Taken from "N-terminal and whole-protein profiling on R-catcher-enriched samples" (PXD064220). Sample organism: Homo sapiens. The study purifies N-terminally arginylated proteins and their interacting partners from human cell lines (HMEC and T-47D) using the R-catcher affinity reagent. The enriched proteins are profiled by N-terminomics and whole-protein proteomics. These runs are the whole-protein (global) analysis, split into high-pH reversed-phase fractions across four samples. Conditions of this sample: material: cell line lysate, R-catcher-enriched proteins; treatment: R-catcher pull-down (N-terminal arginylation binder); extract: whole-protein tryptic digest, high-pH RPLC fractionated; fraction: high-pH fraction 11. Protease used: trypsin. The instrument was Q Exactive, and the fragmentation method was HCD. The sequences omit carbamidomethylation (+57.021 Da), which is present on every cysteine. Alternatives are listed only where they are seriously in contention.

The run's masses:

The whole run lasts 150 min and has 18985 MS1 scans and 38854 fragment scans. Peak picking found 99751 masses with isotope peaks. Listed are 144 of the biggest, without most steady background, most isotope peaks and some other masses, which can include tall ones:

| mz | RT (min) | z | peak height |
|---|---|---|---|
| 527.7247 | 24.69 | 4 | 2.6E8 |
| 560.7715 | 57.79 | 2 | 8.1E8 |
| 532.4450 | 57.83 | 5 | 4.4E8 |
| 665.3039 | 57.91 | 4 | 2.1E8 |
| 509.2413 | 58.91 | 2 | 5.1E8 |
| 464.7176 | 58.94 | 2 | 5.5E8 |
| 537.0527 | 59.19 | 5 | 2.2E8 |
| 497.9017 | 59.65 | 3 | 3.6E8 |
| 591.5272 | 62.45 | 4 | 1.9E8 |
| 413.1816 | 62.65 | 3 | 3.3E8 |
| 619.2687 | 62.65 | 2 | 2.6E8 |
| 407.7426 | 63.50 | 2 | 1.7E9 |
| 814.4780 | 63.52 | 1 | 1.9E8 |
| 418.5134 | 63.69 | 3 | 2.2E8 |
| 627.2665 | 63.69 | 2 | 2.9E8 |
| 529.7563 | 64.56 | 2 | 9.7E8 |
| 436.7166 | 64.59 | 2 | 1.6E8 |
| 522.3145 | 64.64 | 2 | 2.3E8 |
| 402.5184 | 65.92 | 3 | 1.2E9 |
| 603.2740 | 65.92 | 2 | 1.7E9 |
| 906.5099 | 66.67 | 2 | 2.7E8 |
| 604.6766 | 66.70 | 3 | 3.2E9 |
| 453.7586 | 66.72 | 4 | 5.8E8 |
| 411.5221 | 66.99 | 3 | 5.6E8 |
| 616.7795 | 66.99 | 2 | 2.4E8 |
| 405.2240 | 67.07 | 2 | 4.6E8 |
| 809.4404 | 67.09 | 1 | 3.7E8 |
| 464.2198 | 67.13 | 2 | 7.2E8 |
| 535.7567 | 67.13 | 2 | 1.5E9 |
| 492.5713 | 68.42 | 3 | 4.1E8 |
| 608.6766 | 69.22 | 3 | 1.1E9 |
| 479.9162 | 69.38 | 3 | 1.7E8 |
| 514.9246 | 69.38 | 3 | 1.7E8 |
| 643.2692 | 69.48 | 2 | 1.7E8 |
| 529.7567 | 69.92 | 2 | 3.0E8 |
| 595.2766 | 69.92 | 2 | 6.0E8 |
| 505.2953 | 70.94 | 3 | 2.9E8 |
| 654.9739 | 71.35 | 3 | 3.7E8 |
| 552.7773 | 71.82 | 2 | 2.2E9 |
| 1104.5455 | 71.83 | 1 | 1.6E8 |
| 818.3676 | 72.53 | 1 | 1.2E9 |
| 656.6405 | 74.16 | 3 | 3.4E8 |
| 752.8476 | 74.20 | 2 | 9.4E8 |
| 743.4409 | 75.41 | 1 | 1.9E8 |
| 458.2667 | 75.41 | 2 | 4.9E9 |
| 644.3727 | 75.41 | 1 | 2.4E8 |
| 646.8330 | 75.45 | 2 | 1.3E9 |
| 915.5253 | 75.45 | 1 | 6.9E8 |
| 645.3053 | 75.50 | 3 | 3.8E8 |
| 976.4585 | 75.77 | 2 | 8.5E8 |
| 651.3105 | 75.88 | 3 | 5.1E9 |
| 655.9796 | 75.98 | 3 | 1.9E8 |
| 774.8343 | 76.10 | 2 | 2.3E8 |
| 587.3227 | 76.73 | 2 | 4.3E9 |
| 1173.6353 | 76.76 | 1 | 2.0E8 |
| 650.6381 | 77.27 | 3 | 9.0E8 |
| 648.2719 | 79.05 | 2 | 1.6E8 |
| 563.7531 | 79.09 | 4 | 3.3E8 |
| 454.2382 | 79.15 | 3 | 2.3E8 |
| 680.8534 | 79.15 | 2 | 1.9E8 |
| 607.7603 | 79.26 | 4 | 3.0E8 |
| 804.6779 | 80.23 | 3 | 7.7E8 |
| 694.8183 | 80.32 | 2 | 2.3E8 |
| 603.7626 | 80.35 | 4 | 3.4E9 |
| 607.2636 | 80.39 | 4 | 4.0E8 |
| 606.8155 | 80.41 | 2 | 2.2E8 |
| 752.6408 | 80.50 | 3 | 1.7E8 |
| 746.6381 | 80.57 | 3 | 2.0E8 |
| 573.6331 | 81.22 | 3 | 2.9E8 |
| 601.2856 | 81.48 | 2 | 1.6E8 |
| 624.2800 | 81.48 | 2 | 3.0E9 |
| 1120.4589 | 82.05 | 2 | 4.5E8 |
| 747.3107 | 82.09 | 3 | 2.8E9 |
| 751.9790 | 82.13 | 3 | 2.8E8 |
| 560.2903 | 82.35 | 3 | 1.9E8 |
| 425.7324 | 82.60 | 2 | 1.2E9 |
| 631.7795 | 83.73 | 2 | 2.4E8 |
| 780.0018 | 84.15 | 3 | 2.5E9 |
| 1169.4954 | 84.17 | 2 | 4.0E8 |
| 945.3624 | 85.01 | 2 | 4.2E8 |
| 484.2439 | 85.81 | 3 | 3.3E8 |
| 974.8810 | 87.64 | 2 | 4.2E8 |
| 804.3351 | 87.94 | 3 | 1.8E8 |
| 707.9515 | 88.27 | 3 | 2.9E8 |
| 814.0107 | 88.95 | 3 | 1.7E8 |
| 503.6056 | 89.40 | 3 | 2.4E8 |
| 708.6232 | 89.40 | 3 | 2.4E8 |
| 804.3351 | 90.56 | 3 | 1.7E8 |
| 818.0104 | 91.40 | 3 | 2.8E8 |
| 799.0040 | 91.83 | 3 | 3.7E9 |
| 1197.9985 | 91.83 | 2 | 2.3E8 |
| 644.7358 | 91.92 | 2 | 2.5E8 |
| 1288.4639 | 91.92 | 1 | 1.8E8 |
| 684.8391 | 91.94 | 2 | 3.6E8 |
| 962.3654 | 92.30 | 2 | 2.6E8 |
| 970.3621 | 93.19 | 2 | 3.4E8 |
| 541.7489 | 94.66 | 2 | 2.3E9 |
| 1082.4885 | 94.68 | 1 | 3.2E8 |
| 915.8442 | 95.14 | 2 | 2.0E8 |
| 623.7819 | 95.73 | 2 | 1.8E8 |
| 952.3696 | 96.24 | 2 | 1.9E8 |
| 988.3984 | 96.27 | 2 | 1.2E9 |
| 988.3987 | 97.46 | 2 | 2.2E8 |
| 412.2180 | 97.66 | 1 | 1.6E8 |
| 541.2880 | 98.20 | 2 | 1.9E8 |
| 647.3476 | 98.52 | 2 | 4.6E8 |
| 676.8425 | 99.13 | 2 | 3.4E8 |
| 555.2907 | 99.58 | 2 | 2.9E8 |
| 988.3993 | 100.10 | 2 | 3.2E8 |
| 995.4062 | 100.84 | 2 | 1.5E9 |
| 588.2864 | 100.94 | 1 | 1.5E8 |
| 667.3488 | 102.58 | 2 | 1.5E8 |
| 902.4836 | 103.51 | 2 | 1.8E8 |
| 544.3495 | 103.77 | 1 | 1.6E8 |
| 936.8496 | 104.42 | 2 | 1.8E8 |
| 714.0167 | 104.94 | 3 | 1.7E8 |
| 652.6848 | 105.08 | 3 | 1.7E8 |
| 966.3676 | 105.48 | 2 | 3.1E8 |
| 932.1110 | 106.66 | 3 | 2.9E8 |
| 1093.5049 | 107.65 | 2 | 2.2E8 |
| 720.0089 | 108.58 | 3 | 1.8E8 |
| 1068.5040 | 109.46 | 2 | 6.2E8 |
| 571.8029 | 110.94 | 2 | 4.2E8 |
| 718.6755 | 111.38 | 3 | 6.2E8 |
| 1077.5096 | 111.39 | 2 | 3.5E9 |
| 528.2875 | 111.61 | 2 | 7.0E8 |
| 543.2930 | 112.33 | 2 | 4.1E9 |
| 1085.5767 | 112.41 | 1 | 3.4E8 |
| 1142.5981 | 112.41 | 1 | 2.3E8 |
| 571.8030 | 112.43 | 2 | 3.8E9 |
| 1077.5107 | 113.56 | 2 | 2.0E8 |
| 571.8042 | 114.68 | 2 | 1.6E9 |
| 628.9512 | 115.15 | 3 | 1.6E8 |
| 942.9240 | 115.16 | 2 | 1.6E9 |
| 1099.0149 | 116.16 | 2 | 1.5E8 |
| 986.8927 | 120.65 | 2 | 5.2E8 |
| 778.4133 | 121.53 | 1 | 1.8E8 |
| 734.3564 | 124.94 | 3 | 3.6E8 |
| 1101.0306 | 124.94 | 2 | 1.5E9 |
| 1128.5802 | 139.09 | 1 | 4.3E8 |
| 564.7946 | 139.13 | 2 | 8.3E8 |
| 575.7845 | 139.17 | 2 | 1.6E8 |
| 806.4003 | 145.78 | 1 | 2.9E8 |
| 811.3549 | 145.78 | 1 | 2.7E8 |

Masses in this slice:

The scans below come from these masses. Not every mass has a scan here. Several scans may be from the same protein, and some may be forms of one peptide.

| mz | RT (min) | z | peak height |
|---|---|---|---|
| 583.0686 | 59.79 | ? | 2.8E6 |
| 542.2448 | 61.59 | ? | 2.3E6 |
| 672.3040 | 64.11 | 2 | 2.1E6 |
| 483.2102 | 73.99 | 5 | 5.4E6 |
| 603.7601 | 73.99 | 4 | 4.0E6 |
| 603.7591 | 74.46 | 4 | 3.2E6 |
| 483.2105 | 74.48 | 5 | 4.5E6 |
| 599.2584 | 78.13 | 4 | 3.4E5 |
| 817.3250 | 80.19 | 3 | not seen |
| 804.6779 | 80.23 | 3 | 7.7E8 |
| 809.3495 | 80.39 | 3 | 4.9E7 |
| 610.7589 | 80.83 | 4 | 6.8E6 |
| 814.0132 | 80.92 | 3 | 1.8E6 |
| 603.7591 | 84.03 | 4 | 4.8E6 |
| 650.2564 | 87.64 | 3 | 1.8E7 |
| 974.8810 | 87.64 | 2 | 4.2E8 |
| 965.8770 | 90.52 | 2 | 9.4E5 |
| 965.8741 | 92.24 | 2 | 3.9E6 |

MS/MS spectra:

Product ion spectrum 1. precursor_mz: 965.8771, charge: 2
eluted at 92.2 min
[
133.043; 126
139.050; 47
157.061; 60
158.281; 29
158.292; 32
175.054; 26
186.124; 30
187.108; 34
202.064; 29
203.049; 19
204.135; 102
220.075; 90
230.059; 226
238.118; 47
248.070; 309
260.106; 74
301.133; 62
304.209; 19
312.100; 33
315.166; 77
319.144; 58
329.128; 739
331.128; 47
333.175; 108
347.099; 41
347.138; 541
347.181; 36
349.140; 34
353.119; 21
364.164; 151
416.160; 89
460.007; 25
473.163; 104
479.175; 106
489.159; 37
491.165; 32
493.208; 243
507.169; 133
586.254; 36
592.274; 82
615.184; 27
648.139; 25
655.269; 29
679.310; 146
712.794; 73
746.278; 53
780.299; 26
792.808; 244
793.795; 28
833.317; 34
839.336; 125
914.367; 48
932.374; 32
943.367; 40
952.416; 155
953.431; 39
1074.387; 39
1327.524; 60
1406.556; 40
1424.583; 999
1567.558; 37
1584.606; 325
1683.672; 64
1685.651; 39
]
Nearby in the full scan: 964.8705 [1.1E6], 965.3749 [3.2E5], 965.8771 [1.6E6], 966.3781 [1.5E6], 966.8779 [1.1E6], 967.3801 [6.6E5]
Peak labels: 133.043 a1; 186.124 y2-H2O; 187.108 y2-NH3; 204.135 y2; 220.075 a2; 230.059 b2-H2O; 248.070 b2; 260.106 VC internal; 315.166 y3-H2O; 319.144 a3; 329.128 b3-H2O; 333.175 y3; 347.099 CEG internal; 347.138 b3; 473.163 PD[Dehydrated]YD internal; 479.175 a4; 489.159 b4-H2O; 493.208 y4; 507.169 b4; 592.274 y5; 655.269 y11-H2O^2+; 679.310 y6; 712.794 y12^2+; 746.278 PD[Dehydrated]YDLC internal; 792.808 y13^2+; 839.336 y7; 952.416 y8; 1074.387 b9-H2O; 1327.524 y11; 1406.556 y12-H2O; 1424.583 y12; 1584.606 y13; 1683.672 y14
Rank 1: CSVCPD[Dehydrated]YDLCSVCEGK (uncertain); alternatively CSVCPDYD[Dehydrated]LCSVCEGK (uncertain)
The site of the modification is ambiguous.
Protein: Sequestosome-1 (SQSTM1, Q13501)

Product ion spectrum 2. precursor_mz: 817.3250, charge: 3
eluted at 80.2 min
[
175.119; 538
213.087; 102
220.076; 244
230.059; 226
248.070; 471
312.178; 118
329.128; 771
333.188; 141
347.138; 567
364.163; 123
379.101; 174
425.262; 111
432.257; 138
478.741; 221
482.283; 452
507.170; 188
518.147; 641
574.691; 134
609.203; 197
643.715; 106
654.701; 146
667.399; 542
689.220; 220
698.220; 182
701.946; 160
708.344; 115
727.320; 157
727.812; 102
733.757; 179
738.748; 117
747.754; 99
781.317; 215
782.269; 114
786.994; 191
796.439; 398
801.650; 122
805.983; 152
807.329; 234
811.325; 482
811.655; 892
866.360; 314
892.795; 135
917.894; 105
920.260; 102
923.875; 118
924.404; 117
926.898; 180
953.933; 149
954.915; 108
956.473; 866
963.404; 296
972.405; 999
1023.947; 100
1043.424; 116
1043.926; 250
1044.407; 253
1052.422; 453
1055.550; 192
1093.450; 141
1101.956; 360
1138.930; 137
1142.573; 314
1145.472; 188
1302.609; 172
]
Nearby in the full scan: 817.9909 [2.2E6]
Peak labels: 175.119 y1; 220.076 a2; 230.059 b2-H2O; 248.070 b2; 312.178 y2; 329.128 b3-H2O; 347.138 b3; 425.262 y3; 478.741 y8^2+; 482.283 y4; 507.170 b4; 667.399 y6; 701.946 y17^3+; 708.344 y12^2+; 796.439 y7; 811.325 precursor-H2O^3+; 811.655 precursor-NH3^3+; 920.260 b7; 923.875 y15^2+; 956.473 y8; 963.404 y16-H2O^2+; 972.405 y16^2+; 1043.424 y17-H2O^2+; 1043.926 y17-H2O^2+ 13C; 1052.422 y17^2+; 1055.550 y9; 1093.450 y18-NH3^2+; 1101.956 y18^2+; 1142.573 y10; 1145.472 y19^2+; 1302.609 y11
Rank 1: CSVCPDYDLCSVCEGKGLHR, carrying a calcium ion in place of two protons (+37.947 Da) at an undetermined site (probable)
Protein: Sequestosome-1 (SQSTM1, Q13501)

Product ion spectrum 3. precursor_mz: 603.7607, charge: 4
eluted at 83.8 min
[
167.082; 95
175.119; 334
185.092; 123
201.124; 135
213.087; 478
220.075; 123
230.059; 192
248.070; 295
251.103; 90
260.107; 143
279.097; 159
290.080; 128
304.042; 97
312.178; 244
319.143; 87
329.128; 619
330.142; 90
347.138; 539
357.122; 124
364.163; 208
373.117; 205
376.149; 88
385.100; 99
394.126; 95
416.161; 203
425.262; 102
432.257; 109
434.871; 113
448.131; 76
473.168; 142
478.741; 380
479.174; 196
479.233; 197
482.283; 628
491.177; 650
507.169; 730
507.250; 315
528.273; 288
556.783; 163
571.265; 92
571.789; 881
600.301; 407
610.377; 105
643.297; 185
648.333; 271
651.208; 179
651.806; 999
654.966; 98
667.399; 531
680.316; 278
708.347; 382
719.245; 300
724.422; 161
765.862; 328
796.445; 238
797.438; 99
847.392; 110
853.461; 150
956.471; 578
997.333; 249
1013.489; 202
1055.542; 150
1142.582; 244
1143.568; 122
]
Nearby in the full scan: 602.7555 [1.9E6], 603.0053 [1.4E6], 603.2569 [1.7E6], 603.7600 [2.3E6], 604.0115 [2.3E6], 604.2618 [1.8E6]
Against scan 2, this peptide measures about 37.94 Da lighter. Shared peaks include scan 2's y4, y6, y7, y8, y8^2+, y9, y10 and y12^2+.
Peak labels: 175.119 y1; 185.092 PD-CO internal; 213.087 PD internal; 220.075 a2; 230.059 b2-H2O; 248.070 b2; 251.103 DY-CO internal; 260.107 VC internal; 279.097 DY internal; 290.080 CE internal; 312.178 y2; 319.143 a3; 329.128 b3-H2O; 347.138 b3; 373.117 CPD internal; 376.149 PDY internal; 394.126 DYD internal; 425.262 y3; 434.871 y11^3+; 478.741 y8^2+; 479.174 a4; 482.283 y4; 491.177 PDYD internal; 507.169 b4; 528.273 y9^2+; 571.789 y10^2+; 610.377 y5; 643.297 y11-NH3^2+; 651.806 y11^2+; 667.399 y6; 708.347 y12^2+; 719.245 b6; 765.862 y13^2+; 796.445 y7; 847.392 y14^2+; 956.471 y8; 997.333 b8; 1055.542 y9; 1142.582 y10
Rank 1: CSVCPDYDLCSVCEGKGLHR (secure)
Protein: Sequestosome-1 (SQSTM1, Q13501)

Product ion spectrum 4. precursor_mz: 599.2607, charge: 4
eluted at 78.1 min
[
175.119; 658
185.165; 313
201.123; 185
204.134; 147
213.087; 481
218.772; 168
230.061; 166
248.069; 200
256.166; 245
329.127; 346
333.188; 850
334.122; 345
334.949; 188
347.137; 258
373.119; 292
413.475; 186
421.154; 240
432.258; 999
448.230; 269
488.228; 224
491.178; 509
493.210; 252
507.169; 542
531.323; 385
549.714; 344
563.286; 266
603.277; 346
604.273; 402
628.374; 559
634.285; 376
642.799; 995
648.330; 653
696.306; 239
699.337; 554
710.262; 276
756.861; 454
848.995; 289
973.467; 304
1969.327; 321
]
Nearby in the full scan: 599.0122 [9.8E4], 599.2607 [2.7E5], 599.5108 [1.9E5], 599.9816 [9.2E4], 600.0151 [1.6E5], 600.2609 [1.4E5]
Peak labels: 175.119 y1; 204.134 y5^3+; 230.061 b2-H2O; 248.069 b2; 329.127 b3-H2O; 347.137 b3; 373.119 CPD internal; 491.178 PDYD internal; 507.169 b4; 634.285 y11-NH3^2+; 642.799 y11^2+; 699.337 y12^2+; 756.861 y13^2+
Rank 1: CSVCPDYDLCSVCE[Dehydrated]GKGLHR (outside chance); alternatively CSVCPDYDLCS[Dehydrated]VCEGKGLHR (outside chance)
The site of the modification is ambiguous.
Protein: Sequestosome-1 (SQSTM1, Q13501), if the peptide is right

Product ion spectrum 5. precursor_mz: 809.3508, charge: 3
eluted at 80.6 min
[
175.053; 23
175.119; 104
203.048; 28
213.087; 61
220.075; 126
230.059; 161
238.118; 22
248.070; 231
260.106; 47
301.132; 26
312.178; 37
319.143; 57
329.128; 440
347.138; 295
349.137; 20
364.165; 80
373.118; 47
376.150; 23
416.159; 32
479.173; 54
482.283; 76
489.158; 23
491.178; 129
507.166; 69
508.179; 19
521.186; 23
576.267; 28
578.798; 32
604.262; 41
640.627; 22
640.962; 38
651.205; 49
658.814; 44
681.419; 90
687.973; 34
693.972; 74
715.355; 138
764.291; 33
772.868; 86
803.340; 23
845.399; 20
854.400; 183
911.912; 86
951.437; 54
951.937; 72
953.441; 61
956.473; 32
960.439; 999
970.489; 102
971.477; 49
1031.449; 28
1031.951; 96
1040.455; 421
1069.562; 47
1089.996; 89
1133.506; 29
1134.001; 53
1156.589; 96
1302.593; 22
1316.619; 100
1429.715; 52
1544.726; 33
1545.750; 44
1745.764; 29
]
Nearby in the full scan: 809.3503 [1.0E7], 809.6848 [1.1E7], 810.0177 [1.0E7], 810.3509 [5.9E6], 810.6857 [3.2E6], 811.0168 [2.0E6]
Relative to scan 3, the neutral mass is about 14.02 Da heavier. Recurring here: scan 3's b2, b3, b4, y1, y2 and y4. Shifted by that mass, divided by the ion's charge: that scan's y6 to 681.419, y8 to 970.489, y9 to 1069.562, y10 to 1156.589, y10^2+ to 578.798.
Peak labels: 175.119 y1; 213.087 PD internal; 220.075 a2; 230.059 b2-H2O; 248.070 b2; 260.106 VC internal; 312.178 y2; 319.143 a3; 329.128 b3-H2O; 347.138 b3; 373.118 CPD internal; 376.150 PDY internal; 479.173 a4; 482.283 y4; 489.158 b4-H2O; 491.178 PDYD internal; 507.166 b4; 578.798 y10^2+; 604.262 PDYDL internal; 658.814 y11^2+; 681.419 y6; 693.972 y17^3+; 715.355 y12^2+; 764.291 PDYDLC internal; 772.868 y13^2+; 803.340 precursor-H2O^3+; 845.399 y14-H2O^2+; 854.400 y14^2+; 911.912 y15^2+; 951.437 y16-H2O^2+; 951.937 y16-H2O^2+ 13C; 960.439 y16^2+; 970.489 y8; 1031.449 y17-H2O^2+; 1031.951 y17-NH3^2+; 1040.455 y17^2+; 1069.562 y9; 1089.996 y18^2+; 1133.506 y19^2+; 1134.001 y19^2+ 13C; 1156.589 y10; 1316.619 y11; 1429.715 y12; 1544.726 y13
Rank 1: CSVCPDYDLCSVCEGK[Methyl]GLHR (favoured); alternatively CSVCPDYDLCSVCE[Methyl]GKGLHR (outside chance)
The site of the modification is ambiguous.
Protein: Sequestosome-1 (SQSTM1, Q13501)

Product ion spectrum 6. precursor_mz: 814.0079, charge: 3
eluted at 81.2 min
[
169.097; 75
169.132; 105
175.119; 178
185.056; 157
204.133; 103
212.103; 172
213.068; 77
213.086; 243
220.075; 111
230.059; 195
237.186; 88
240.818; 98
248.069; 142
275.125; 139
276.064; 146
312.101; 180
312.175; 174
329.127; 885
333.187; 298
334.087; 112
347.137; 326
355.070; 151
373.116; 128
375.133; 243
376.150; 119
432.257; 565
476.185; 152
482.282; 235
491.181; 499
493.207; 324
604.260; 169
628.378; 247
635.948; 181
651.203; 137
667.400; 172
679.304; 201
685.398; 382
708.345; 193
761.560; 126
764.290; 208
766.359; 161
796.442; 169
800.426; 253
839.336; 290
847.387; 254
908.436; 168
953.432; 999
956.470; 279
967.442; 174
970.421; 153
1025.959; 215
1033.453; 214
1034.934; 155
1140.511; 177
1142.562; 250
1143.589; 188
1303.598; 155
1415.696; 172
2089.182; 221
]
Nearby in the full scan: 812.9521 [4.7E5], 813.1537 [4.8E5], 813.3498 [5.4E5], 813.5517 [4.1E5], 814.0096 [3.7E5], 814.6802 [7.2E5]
Peak labels: 175.119 y1; 248.069 a2; 276.064 b2; 312.175 y2; 347.137 a3; 373.116 CPD internal; 375.133 b3; 376.150 PDY internal; 482.282 y4; 604.260 PDYDL internal; 667.400 y6; 708.345 y12^2+; 764.290 PDYDLC internal; 796.442 y7; 847.387 y14^2+; 953.432 y16^2+; 956.470 y8; 1033.453 y17^2+; 1142.562 y10; 1415.696 y12
Rank 1: [Formyl]-CSVCPDYDLCSVCEGKGLHR (uncertain); alternatively CS[Formyl]VCPDYDLCSVCEGKGLHR (outside chance)
The site of the modification is ambiguous.
Protein: Sequestosome-1 (SQSTM1, Q13501), if the peptide is right

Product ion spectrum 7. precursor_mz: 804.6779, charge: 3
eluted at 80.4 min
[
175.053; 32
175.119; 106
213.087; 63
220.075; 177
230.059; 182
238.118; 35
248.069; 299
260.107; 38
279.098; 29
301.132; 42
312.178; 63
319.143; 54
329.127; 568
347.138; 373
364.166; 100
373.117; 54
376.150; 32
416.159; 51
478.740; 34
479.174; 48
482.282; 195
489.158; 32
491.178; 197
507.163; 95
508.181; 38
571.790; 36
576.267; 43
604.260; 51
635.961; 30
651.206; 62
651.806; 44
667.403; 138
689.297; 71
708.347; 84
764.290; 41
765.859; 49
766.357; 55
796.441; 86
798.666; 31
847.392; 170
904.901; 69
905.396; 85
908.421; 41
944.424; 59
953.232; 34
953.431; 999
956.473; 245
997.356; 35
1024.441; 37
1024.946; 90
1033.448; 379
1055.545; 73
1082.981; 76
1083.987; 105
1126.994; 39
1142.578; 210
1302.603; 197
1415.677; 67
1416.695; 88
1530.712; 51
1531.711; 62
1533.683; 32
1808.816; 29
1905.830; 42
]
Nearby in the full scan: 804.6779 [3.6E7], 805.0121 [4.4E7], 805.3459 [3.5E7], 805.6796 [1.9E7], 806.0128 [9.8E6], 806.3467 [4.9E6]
Same neutral mass as scan 3, in a different charge state, but 3 min earlier. Shared peaks include scan 3's y8^2+, y9, y10, y10^2+, y11^2+, y12^2+, y13^2+ and y14^2+.
Peak labels: 175.119 y1; 213.087 PD internal; 220.075 a2; 230.059 b2-H2O; 248.069 b2; 260.107 VC internal; 279.098 DY internal; 312.178 y2; 319.143 a3; 329.127 b3-H2O; 347.138 b3; 373.117 CPD internal; 376.150 PDY internal; 478.740 y8^2+; 479.174 a4; 482.282 y4; 489.158 b4-H2O; 491.178 PDYD internal; 507.163 b4; 571.790 y10^2+; 604.260 PDYDL internal; 651.806 y11^2+; 667.403 y6; 689.297 y17^3+; 708.347 y12^2+; 764.290 PDYDLC internal; 765.859 y13^2+; 766.357 y13^2+ 13C; 796.441 y7; 798.666 precursor-H2O^3+; 847.392 y14^2+; 904.901 y15^2+; 905.396 y15^2+ 13C; 944.424 y16-H2O^2+; 953.431 y16^2+; 956.473 y8; 1024.441 y17-H2O^2+; 1024.946 y17-H2O^2+ 13C; 1033.448 y17^2+; 1055.545 y9; 1082.981 y18^2+; 1142.578 y10; 1302.603 y11; 1415.677 y12; 1530.712 y13; 1531.711 y13 13C; 1808.816 y15
Rank 1: CSVCPDYDLCSVCEGKGLHR (secure)
Protein: Sequestosome-1 (SQSTM1, Q13501)

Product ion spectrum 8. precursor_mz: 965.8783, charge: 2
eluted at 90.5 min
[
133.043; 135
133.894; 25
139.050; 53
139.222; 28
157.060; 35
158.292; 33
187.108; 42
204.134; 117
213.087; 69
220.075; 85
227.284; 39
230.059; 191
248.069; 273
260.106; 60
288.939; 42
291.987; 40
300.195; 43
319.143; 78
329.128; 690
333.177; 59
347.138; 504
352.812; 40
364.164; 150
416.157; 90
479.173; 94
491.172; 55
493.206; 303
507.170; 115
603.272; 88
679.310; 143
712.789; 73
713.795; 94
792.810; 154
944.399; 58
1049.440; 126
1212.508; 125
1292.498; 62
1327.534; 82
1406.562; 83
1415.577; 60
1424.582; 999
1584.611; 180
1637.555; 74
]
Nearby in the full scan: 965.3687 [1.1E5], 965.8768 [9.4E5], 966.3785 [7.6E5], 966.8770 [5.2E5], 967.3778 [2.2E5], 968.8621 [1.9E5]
Against scan 7, the neutral mass is about 481.27 Da lighter. Shared peaks include that scan's b2, b3 and b4. Shifted by that mass, divided by the ion's charge: scan 7's y13 to 1049.440 (y9 here), y15 to 1327.534 (y11 here), y16^2+ to 712.789 (y12^2+ here), y17^2+ to 792.810 (y13^2+ here).
Peak labels: 133.043 a1; 187.108 y2-NH3; 204.134 y2; 213.087 PD internal; 220.075 a2; 230.059 b2-H2O; 248.069 b2; 260.106 VC internal; 319.143 a3; 329.128 b3-H2O; 333.177 y3; 347.138 b3; 479.173 a4; 493.206 y4; 507.170 b4; 679.310 y6; 712.789 y12^2+; 792.810 y13^2+; 1049.440 y9; 1212.508 y10; 1327.534 y11; 1406.562 y12-H2O; 1424.582 y12; 1584.611 y13
Rank 1: CSVCPDYD[Dehydrated]LCSVCEGK (probable)
Protein: Sequestosome-1 (SQSTM1, Q13501)

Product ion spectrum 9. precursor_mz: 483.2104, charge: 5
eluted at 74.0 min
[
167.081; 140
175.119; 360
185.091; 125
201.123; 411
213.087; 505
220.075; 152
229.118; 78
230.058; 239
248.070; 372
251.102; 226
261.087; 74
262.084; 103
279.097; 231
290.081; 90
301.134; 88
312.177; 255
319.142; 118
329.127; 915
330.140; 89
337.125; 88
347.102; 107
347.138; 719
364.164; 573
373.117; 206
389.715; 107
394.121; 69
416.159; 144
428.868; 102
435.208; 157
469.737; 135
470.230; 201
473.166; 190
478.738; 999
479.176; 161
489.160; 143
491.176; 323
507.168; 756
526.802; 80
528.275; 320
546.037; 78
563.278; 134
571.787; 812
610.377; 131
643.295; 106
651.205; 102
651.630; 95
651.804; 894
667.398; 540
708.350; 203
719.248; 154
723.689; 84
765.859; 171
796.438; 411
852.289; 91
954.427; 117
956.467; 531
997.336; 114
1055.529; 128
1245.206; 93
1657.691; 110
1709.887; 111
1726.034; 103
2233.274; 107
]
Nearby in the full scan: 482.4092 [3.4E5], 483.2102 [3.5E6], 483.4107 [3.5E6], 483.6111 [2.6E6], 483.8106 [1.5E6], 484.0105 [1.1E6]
Same neutral mass as scan 3, at another charge, but 10 min earlier. Shared peaks include scan 3's y8, y8^2+, y9, y9^2+, y10^2+, y11^2+, y12^2+ and y13^2+.
Peak labels: 175.119 y1; 185.091 PD-CO internal; 201.123 DL-CO internal; 213.087 PD internal; 220.075 a2; 229.118 DL internal; 230.058 b2-H2O; 248.070 b2; 251.102 DY-CO internal; 262.084 CE-CO internal; 279.097 DY internal; 290.081 CE internal; 312.177 y2; 319.142 a3; 329.127 b3-H2O; 347.102 CEG internal; 347.138 b3; 373.117 CPD internal; 389.715 y7-H2O^2+; 394.121 DYD internal; 469.737 y8-H2O^2+; 470.230 y8-NH3^2+; 478.738 y8^2+; 479.176 a4; 489.160 b4-H2O; 491.176 PDYD internal; 507.168 b4; 528.275 y9^2+; 563.278 y10-NH3^2+; 571.787 y10^2+; 610.377 y5; 643.295 y11-NH3^2+; 651.804 y11^2+; 667.398 y6; 708.350 y12^2+; 719.248 b6; 765.859 y13^2+; 796.438 y7; 956.467 y8; 997.336 b8; 1055.529 y9
Rank 1: CSVCPDYDLCSVCEGKGLHR (secure)
Protein: Sequestosome-1 (SQSTM1, Q13501)

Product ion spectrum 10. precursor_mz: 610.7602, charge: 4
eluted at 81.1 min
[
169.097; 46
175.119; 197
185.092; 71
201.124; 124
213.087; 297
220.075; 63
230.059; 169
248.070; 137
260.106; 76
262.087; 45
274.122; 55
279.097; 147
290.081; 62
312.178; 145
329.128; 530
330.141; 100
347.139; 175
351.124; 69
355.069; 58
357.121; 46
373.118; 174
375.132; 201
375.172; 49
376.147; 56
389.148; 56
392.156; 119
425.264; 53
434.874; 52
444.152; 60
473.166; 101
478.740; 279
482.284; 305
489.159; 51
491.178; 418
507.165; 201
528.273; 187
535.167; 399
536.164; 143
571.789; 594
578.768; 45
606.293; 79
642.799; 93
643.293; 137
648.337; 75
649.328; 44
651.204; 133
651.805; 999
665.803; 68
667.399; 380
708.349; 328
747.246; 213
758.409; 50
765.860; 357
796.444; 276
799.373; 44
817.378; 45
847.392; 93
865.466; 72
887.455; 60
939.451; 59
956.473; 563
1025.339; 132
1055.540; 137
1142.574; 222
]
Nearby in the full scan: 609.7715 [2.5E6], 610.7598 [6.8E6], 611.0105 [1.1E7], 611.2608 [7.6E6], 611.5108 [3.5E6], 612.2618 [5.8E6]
Peak labels: none
Rank 1: no reliable match

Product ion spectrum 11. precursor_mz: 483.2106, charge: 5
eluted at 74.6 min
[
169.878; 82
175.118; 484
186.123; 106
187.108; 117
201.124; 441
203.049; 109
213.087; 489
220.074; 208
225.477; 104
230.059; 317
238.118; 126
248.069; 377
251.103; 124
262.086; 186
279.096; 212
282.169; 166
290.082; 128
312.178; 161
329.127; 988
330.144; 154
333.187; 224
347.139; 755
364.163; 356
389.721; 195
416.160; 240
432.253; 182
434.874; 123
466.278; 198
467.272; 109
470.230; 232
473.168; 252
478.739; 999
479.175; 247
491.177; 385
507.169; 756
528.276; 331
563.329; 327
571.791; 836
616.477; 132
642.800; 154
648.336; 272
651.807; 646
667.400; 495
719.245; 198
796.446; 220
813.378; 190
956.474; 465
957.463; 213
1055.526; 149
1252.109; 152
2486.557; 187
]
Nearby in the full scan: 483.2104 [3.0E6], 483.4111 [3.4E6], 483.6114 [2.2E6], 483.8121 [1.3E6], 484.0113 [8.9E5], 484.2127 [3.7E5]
Same precursor as scan 9. Shared peaks include scan 9's y6, y7, y8, y8^2+, y9, y9^2+, y10^2+ and y11^2+.
Peak labels: 175.118 y1; 186.123 GK internal; 187.108 SV internal; 213.087 PD internal; 220.074 a2; 230.059 b2-H2O; 248.069 b2; 251.103 DY-CO internal; 262.086 CE-CO internal; 279.096 DY internal; 290.082 CE internal; 312.178 y2; 329.127 b3-H2O; 347.139 b3; 389.721 y7-H2O^2+; 434.874 y11^3+; 470.230 y8-NH3^2+; 478.739 y8^2+; 479.175 a4; 491.177 PDYD internal; 507.169 b4; 528.276 y9^2+; 571.791 y10^2+; 642.800 y11-H2O^2+; 651.807 y11^2+; 667.400 y6; 719.245 b6; 796.446 y7; 956.474 y8; 1055.526 y9
Rank 1: CSVCPDYDLCSVCEGKGLHR (secure)
Protein: Sequestosome-1 (SQSTM1, Q13501)

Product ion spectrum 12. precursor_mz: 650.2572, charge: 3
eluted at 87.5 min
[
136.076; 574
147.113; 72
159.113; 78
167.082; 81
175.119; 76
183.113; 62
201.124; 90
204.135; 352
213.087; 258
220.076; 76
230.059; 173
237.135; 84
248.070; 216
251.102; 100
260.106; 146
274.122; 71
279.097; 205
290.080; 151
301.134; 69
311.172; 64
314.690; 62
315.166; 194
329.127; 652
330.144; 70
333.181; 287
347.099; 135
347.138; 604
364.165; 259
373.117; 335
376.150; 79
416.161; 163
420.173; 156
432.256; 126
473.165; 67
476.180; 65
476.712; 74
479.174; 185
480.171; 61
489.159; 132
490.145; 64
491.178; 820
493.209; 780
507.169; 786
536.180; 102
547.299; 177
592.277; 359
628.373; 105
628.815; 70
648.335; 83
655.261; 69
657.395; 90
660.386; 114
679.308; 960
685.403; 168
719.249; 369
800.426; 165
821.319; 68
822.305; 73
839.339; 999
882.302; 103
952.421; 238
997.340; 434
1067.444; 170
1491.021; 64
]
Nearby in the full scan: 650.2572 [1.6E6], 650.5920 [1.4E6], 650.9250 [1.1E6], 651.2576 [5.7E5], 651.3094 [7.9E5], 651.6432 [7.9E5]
Against scan 8, this peptide measures about 18.01 Da heavier. The peaks in common include that scan's b2, b3, b4, y2, y3, y4 and y6. Shifted by that mass: scan 8's y9 to 1067.444.
Peak labels: 136.076 imm. Y; 147.113 y1; 204.135 y2; 213.087 PD internal; 220.076 a2; 230.059 b2-H2O; 248.070 b2; 251.102 DY-CO internal; 260.106 VC internal; 274.122 LC internal; 279.097 DY internal; 290.080 CE internal; 315.166 y3-H2O; 329.127 b3-H2O; 333.181 y3; 347.099 CEG internal; 347.138 b3; 373.117 CPD internal; 376.150 PDY internal; 420.173 y7^2+; 476.180 y4-NH3; 476.712 y8^2+; 479.174 a4; 489.159 b4-H2O; 491.178 PDYD internal; 493.209 y4; 507.169 b4; 536.180 CPDY internal; 592.277 y5; 679.308 y6; 719.249 b6; 822.305 y7-NH3; 839.339 y7; 952.421 y8; 997.340 b8; 1067.444 y9
Rank 1: CSVCPDYDLCSVCEGK (secure)
Protein: Sequestosome-1 (SQSTM1, Q13501)

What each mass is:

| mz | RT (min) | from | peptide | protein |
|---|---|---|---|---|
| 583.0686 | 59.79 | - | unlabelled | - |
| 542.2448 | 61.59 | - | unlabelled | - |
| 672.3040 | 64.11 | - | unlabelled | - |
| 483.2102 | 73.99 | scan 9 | CSVCPDYDLCSVCEGKGLHR | SQSTM1 |
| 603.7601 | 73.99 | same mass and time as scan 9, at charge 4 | CSVCPDYDLCSVCEGKGLHR | SQSTM1 |
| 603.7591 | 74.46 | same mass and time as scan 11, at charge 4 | CSVCPDYDLCSVCEGKGLHR | SQSTM1 |
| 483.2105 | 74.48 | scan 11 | CSVCPDYDLCSVCEGKGLHR | SQSTM1 |
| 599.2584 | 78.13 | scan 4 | CSVCPDYDLCSVCE[Dehydrated]GKGLHR (only a guess) | SQSTM1, if the peptide is right |
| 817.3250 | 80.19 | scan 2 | CSVCPDYDLCSVCEGKGLHR + a calcium ion in place of two protons (+37.947 Da) (site open) | SQSTM1 |
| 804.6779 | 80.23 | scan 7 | CSVCPDYDLCSVCEGKGLHR | SQSTM1 |
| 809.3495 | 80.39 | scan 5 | CSVCPDYDLCSVCEGK[Methyl]GLHR (site uncertain) | SQSTM1 |
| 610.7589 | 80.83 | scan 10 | unlabelled | - |
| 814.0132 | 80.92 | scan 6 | [Formyl]-CSVCPDYDLCSVCEGKGLHR (only a guess) | SQSTM1, if the peptide is right |
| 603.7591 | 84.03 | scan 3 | CSVCPDYDLCSVCEGKGLHR | SQSTM1 |
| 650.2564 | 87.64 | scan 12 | CSVCPDYDLCSVCEGK | SQSTM1 |
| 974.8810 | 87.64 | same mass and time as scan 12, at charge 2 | CSVCPDYDLCSVCEGK | SQSTM1 |
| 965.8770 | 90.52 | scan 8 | CSVCPDYD[Dehydrated]LCSVCEGK | SQSTM1 |
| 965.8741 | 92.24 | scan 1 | CSVCPD[Dehydrated]YDLCSVCEGK (site uncertain) | SQSTM1 |

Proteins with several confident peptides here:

- Scans 1, 2, 3, 5, 7, 8, 9, 11 and 12: 2 peptides of Sequestosome-1 (SQSTM1, Q13501). These scans cover residues 142-161 of its 440 residues. Scans 4 and 6 may belong here too.